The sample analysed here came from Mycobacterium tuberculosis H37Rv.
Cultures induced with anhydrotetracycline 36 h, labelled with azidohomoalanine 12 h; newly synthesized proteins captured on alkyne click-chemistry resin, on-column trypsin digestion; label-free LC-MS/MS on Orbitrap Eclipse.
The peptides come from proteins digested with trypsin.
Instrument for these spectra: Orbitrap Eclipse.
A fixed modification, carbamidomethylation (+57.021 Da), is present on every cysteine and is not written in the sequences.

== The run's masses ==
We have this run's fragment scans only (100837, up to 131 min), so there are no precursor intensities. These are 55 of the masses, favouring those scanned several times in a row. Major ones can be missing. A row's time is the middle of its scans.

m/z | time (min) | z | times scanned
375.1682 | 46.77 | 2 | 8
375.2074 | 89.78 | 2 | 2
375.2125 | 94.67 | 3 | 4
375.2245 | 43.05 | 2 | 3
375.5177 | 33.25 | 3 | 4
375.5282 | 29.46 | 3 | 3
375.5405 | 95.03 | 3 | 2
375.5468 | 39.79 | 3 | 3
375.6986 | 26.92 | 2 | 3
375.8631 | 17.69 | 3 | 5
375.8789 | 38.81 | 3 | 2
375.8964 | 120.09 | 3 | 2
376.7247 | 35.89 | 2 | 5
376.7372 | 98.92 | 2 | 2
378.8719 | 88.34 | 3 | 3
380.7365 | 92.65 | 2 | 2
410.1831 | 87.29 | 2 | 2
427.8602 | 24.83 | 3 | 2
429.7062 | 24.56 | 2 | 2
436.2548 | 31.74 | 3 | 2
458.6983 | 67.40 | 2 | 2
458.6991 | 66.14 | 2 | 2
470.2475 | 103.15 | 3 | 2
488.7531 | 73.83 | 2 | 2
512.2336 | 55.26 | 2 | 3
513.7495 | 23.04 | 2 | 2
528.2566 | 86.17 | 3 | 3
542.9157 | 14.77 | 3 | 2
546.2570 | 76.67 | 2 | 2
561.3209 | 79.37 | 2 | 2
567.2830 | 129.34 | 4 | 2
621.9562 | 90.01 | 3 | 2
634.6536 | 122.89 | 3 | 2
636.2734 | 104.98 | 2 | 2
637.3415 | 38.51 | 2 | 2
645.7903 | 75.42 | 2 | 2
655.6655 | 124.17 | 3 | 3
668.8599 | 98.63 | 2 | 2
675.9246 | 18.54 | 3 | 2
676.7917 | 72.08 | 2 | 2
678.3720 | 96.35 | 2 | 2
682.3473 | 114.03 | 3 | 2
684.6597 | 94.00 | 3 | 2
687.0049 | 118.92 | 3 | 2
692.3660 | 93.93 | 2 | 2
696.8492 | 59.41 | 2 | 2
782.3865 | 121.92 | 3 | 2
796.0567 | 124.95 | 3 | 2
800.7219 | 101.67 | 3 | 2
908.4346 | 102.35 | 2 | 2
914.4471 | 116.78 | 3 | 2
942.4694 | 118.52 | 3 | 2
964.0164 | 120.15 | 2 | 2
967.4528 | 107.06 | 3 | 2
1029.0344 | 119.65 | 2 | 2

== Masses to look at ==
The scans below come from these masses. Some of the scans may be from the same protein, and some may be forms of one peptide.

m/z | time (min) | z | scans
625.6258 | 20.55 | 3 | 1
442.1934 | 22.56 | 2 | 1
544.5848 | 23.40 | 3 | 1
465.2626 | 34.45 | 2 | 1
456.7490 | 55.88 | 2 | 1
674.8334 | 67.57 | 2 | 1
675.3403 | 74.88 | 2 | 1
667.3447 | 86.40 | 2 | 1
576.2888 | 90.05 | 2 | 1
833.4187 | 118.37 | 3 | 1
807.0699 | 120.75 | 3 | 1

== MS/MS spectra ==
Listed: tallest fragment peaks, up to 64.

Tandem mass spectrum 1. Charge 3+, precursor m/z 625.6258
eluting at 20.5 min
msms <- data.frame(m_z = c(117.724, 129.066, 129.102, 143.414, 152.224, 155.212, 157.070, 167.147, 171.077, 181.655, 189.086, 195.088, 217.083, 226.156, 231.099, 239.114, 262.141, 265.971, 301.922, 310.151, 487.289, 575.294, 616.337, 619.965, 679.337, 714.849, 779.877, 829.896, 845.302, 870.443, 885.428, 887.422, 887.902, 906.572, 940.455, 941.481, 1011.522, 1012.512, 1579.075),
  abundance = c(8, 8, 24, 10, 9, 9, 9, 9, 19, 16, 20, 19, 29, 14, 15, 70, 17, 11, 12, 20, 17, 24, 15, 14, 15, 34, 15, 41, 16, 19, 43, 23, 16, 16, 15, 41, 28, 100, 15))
Peptide call: TDTEADQTKPGDEPKKD
Assignment confidence: 0.99
Also possible: none found
Matched peaks: 189.086 a2; 217.083 b2; 262.141 y2; 487.289 y4; 616.337 y5; 679.337 y12²⁺; 714.849 y13²⁺; 829.896 y15²⁺; 845.302 b8-NH3; 885.428 y8; 887.422 y16²⁺

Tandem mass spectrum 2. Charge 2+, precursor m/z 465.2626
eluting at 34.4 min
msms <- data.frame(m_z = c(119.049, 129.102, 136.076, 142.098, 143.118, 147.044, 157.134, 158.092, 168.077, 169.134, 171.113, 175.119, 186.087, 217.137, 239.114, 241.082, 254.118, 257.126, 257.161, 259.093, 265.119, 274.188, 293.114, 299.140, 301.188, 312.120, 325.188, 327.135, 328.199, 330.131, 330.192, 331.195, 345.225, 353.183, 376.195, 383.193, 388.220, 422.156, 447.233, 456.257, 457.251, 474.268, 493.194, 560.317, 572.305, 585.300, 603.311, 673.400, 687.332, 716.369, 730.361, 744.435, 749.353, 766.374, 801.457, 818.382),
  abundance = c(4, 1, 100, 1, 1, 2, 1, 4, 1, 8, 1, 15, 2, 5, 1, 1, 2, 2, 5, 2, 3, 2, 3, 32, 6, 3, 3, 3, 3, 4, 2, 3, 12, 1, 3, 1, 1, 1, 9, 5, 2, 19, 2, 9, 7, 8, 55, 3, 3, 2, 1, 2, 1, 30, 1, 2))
Peptide call: QGAILASGGR
Assignment confidence: 0.99
Also possible: none found
Matched peaks: 158.092 a2; 168.077 b2-H2O; 175.119 y1; 186.087 b2; 239.114 b3-H2O; 257.126 b3; 328.199 y7-H2O²⁺; 353.183 b4-NH3; 376.195 y4; 447.233 y5; 456.257 prec-H2O²⁺; 560.317 y6; 673.400 y7; 744.435 y8; 801.457 y9
Apparently also in the isolation window: YYEEAVR [z=2] - 274.188 y2; 327.135 b2; 345.225 y3; 474.268 y4; 603.311 y5; 766.374 y6

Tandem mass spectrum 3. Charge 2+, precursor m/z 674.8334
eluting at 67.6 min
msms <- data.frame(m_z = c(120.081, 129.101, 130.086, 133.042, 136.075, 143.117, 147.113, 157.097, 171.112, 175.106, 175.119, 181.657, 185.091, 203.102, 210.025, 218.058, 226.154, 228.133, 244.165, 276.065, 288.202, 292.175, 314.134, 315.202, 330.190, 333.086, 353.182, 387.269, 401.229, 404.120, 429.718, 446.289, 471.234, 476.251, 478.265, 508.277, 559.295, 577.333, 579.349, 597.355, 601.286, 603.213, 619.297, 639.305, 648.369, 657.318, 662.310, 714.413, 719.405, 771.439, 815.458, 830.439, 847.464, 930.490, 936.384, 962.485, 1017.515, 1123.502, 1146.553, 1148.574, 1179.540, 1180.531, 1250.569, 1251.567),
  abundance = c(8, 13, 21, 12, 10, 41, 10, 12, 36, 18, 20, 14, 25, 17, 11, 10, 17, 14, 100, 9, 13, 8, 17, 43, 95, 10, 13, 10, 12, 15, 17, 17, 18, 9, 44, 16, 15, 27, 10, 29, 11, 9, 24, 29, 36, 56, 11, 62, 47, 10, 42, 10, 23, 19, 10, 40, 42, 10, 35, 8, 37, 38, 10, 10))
Peptide call: TTESDTPTEVIR
Assignment confidence: 0.99
Also possible: none found
Matched peaks: 175.106 a2; 175.119 y1; 185.091 b2-H2O; 203.102 b2; 288.202 y2; 314.134 b3-H2O; 387.269 y3; 714.413 y6; 815.458 y7; 930.490 y8; 1017.515 y9; 1146.553 y10
Apparently also in the isolation window: VAGCDQAAVYAPK [z=2] - 147.113 y1; 171.112 b2; 228.133 b3; 244.165 y2; 315.202 y3; 478.265 y4; 577.333 y5; 648.369 y6; 719.405 y7; 847.464 y8; 962.485 y9; 1179.540 y11

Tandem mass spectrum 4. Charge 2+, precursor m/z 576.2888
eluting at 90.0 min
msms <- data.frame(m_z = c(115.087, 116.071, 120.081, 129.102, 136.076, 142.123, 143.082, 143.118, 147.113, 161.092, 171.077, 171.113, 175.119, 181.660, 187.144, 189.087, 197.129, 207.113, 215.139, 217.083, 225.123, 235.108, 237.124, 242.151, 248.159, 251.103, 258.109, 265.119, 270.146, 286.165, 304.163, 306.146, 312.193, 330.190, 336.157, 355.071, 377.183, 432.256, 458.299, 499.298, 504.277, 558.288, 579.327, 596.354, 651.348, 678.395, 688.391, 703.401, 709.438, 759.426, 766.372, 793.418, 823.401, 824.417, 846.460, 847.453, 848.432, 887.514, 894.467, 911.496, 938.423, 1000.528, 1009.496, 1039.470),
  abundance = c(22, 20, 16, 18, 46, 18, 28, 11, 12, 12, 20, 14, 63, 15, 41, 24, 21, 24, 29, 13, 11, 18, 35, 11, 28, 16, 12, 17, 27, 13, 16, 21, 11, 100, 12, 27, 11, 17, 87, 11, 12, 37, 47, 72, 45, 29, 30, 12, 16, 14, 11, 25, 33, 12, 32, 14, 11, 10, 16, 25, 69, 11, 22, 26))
Peptide call: AADTDVFSAVR
Assignment confidence: 0.99
Also possible: none found
Matched peaks: 115.087 a2; 120.081 Imm-F; 143.082 b2; 175.119 y1; 258.109 b3; 432.256 y4; 579.327 y5; 678.395 y6; 793.418 y7; 894.467 y8; 1009.496 y9
Apparently also in the isolation window: LTDGDFTLDR [z=2] - 215.139 b2; 504.277 y4; 651.348 y5; 766.372 y6; 823.401 y7; 938.423 y8; 1039.470 y9

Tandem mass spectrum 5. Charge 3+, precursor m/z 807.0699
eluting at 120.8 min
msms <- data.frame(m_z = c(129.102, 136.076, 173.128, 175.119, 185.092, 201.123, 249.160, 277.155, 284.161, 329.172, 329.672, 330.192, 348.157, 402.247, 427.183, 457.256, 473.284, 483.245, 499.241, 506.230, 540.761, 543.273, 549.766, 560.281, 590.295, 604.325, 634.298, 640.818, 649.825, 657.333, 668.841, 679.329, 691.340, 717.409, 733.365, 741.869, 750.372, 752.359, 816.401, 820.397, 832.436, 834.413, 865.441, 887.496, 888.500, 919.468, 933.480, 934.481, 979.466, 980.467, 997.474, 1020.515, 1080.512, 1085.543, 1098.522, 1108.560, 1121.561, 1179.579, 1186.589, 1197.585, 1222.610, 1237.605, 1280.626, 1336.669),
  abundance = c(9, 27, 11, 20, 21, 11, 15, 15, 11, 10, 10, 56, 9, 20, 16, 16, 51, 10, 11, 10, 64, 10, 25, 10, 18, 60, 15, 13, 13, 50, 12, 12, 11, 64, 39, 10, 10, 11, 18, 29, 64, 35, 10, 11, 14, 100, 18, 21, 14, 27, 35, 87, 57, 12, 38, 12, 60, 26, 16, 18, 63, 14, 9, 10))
Peptide call: unidentified
A peptide near this m/z would explain some peaks: LVSAFQQLPDVDAVIYPPSGGSR [z=3] - 175.119 y1; 560.281 y6; 657.333 y7; 820.397 y8; 887.496 b8; 933.480 y9

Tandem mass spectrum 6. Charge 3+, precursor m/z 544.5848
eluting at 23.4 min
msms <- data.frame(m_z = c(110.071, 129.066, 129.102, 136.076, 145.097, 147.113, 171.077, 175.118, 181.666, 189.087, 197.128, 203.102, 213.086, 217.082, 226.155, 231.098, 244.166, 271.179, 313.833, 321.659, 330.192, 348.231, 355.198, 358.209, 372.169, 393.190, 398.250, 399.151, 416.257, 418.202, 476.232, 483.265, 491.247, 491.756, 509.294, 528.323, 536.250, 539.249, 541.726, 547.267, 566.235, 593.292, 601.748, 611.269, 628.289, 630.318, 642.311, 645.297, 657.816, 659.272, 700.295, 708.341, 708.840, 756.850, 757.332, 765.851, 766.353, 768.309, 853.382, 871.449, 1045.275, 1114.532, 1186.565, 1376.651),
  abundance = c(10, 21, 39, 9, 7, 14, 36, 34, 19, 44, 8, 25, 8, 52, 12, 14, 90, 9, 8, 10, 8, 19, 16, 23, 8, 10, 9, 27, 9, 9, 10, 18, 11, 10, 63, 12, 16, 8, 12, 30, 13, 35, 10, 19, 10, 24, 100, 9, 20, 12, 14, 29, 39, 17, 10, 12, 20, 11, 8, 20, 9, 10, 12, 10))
Relative to scan 1, the neutral mass is about 243.12 Da lighter. The peaks in common include that scan's b2. Shifted by that mass, divided by the ion's charge: scan 1's y4 to 244.166 (y2 here), y8 to 642.311 (y6 here), y13²⁺ to 593.292 (y11²⁺ here), y15²⁺ to 708.341 (y13²⁺ here), y16²⁺ to 765.851 (y14²⁺ here).
Peptide call: TDTEADQTKPGDEPK
Assignment confidence: 0.99
Also possible: none found
Matched peaks: 129.102 y1-H2O; 147.113 y1; 189.087 a2; 217.082 b2; 226.155 y2-H2O; 244.166 y2; 321.659 y6²⁺; 355.198 y3-H2O; 358.209 int QTK; 399.151 int PGDE; 593.292 y11²⁺; 642.311 y6; 657.816 y12²⁺; 708.341 y13²⁺; 708.840 y13²⁺ 13C; 756.850 y14-H2O²⁺; 757.332 y14-NH3²⁺; 765.851 y14²⁺; 766.353 y14²⁺ 13C; 871.449 y8; 1114.532 y10

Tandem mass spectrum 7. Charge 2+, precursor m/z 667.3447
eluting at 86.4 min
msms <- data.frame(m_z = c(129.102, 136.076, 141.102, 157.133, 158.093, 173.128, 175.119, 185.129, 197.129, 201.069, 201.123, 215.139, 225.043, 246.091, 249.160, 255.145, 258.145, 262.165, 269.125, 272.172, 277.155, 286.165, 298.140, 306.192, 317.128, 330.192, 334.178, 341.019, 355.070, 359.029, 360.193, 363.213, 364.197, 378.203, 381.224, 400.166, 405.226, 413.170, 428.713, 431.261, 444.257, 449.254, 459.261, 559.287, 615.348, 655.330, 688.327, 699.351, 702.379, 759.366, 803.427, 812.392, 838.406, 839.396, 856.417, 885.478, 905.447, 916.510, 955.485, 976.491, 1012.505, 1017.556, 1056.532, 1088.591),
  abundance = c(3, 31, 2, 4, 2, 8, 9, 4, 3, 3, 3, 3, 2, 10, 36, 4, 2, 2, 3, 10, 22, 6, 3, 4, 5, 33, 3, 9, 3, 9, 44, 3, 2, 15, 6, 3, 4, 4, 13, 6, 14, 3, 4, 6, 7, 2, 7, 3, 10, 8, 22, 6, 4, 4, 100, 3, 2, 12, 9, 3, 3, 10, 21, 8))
Peptide call: MNATLTSPELTR
Assignment confidence: 0.98
Also possible: none found
Matched peaks: 158.093 y1-NH3; 175.119 y1; 246.091 b2; 317.128 b3; 400.166 b4-H2O; 615.348 y5; 702.379 y6; 803.427 y7; 916.510 y8; 1017.556 y9; 1088.591 y10
Apparently also in the isolation window: YLTVPAEDATPR [z=2] - 272.172 y2; 277.155 b2; 378.203 b3; 444.257 y4; 559.287 y5; 688.327 y6; 759.366 y7; 856.417 y8; 955.485 y9; 1056.532 y10

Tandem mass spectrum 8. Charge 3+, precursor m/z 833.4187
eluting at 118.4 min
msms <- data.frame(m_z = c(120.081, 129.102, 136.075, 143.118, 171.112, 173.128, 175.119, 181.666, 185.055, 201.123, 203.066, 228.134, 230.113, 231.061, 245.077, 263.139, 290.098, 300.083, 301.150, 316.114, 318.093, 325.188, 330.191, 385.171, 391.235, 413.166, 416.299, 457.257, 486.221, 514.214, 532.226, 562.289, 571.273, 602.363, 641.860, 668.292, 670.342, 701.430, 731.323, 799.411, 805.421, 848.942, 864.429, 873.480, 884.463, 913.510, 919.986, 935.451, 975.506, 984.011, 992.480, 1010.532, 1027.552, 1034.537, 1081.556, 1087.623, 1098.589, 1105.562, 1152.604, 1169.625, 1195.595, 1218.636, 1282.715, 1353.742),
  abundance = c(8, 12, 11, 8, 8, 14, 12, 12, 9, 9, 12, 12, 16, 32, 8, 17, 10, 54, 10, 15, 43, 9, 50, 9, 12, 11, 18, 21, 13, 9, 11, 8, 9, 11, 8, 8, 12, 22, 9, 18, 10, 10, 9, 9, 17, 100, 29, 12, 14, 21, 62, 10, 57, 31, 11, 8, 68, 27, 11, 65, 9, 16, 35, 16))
Peptide call: DDSLTQAAVDEALAANPDVADKIR
Assignment confidence: 0.99
Also possible: none found
Matched peaks: 143.118 int AV-CO; 171.112 int AV; 173.128 int SL-CO; 175.119 y1; 201.123 int SL; 203.066 a2; 230.113 int TQ; 231.061 b2; 245.077 int DE; 290.098 a3; 300.083 b3-H2O; 301.150 int TQA; 316.114 int DEA; 318.093 b3; 413.166 b4-H2O; 416.299 y3; 457.257 y8²⁺; 514.214 b5-H2O; 532.226 b5; 602.363 y5; 641.860 y12²⁺; 701.430 y6; 731.323 b7; 799.411 y15²⁺; 848.942 y16²⁺; 884.463 y17²⁺; 913.510 y8; 919.986 y18²⁺; 975.506 y19-NH3²⁺; 984.011 y19²⁺; 1010.532 y9-NH3; 1027.552 y9; 1034.537 y20²⁺; 1081.556 y10-NH3; 1098.589 y10; 1152.604 y11-NH3; 1169.625 y11; 1282.715 y12; 1353.742 y13

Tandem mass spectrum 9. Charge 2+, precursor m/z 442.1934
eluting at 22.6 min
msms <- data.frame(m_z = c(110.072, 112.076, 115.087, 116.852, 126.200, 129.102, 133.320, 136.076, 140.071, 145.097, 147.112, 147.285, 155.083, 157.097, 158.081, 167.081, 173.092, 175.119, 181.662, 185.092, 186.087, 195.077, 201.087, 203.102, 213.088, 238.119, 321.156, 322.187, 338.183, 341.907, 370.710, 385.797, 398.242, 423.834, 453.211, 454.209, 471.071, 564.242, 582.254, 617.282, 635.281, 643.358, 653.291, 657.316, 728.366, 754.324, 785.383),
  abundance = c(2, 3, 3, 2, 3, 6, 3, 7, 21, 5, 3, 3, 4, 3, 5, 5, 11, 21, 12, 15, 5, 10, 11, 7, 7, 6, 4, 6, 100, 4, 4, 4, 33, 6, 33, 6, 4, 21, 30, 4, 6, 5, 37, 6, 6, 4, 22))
Peptide call: ETAEDYR
Assignment confidence: 0.99
Also possible: none found
Matched peaks: 136.076 Imm-Y; 145.097 int TA-CO; 155.083 int TA-H2O; 173.092 int TA; 175.119 y1; 201.087 int AE; 203.102 a2; 213.088 b2-H2O; 321.156 y2-NH3; 338.183 y2; 453.211 y3; 564.242 y4-H2O; 582.254 y4; 635.281 y5-H2O; 653.291 y5

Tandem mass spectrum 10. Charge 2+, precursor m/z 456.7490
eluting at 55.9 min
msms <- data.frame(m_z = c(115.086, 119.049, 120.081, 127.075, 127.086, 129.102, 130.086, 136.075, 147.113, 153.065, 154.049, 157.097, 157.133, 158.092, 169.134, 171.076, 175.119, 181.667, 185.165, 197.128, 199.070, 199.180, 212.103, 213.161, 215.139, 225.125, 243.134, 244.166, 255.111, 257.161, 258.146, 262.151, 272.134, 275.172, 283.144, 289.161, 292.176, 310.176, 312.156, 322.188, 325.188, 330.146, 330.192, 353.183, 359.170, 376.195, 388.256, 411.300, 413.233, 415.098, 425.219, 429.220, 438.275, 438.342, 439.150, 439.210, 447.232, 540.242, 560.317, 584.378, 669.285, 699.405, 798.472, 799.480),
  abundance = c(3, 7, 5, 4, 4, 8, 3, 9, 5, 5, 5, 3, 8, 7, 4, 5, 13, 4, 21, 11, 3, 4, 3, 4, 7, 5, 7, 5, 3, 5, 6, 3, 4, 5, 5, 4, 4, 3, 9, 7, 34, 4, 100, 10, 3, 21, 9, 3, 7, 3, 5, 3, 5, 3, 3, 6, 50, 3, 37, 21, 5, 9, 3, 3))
Relative to scan 2, this peptide measures about 17.03 Da lighter. The peaks in common include scan 2's y1, y4, y5 and y6.
Peptide call: (-17.03)-QGAILASGGR
Assignment confidence: 0.99
Also possible: none found
Matched peaks: 158.092 y1-NH3; 175.119 y1; 212.103 a3; 272.134 y3-NH3; 289.161 y3; 325.188 a4; 353.183 b4; 359.170 y4-NH3; 376.195 y4; 429.220 y5-H2O; 447.232 y5; 560.317 y6
Apparently also in the isolation window: IVDPVLQK [z=2] - 147.113 y1; 213.161 b2; 275.172 y2; 388.256 y3; 584.378 y5; 699.405 y6; 798.472 y7

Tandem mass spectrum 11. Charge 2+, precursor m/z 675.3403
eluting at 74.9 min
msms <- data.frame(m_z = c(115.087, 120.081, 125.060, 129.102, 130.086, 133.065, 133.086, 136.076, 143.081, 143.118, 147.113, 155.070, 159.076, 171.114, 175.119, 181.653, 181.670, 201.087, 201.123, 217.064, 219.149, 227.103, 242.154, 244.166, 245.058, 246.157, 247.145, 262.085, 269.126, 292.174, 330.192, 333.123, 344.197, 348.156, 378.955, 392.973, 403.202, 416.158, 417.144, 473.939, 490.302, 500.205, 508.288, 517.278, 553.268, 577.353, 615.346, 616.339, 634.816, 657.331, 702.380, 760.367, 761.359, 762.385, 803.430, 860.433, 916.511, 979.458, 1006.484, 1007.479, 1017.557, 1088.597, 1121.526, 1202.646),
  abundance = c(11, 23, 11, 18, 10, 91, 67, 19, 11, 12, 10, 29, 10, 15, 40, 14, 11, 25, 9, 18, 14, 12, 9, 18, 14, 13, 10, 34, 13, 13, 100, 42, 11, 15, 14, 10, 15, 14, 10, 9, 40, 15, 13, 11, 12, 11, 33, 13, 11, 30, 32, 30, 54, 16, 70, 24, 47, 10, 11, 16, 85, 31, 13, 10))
Against scan 7, the neutral mass is about 15.99 Da heavier. The peaks in common include that scan's y1, y5, y6, y7, y8, y9 and y10. Moved by the same mass: scan 7's b2 to 262.085, b3 to 333.123.
Peptide call: M(+15.99)NATLTSPELTR
Assignment confidence: 0.99
Also possible: none found
Matched peaks: 175.119 y1; 245.058 b2-NH3; 262.085 b2; 269.126 b3-CH4SO; 333.123 b3; 416.158 b4-H2O; 417.144 b4-NH3; 615.346 y5; 702.380 y6; 803.430 y7; 916.511 y8; 1017.557 y9; 1088.597 y10; 1202.646 y11

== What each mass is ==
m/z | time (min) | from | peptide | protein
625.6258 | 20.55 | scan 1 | TDTEADQTKPGDEPKKD | Probable conserved transmembrane protein (P95017)
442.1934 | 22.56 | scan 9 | ETAEDYR | gatB
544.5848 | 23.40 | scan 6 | TDTEADQTKPGDEPK | Probable conserved transmembrane protein (P95017)
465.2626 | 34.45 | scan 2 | QGAILASGGR | gatB
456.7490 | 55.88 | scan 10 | (-17.03)-QGAILASGGR | gatB
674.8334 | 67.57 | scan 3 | TTESDTPTEVIR | Probable conserved transmembrane protein (P95017)
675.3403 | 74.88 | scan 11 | M(+15.99)NATLTSPELTR | DUF7455 domain-containing protein (A0A2I7WAC2)
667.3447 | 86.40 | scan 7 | MNATLTSPELTR | DUF7455 domain-containing protein (A0A2I7WAC2)
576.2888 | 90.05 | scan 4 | AADTDVFSAVR | Probable conserved transmembrane protein (P95017)
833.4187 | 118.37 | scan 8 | DDSLTQAAVDEALAANPDVADKIR | gatB
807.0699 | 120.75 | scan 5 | not assigned | -

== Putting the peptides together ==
- Scans 1, 3, 4 and 6: 4 peptides of Probable conserved transmembrane protein (Rv2536, P95017). These scans cover residues 157-167 and 202-230 of its 230 residues.
- Scans 2, 8, 9 and 10: 3 peptides of Aspartyl/glutamyl-tRNA(Asn/Gln) amidotransferase subunit B (gatB, P9WN61). These scans cover residues 267-276, 297-303 and 448-471 of its 509 residues.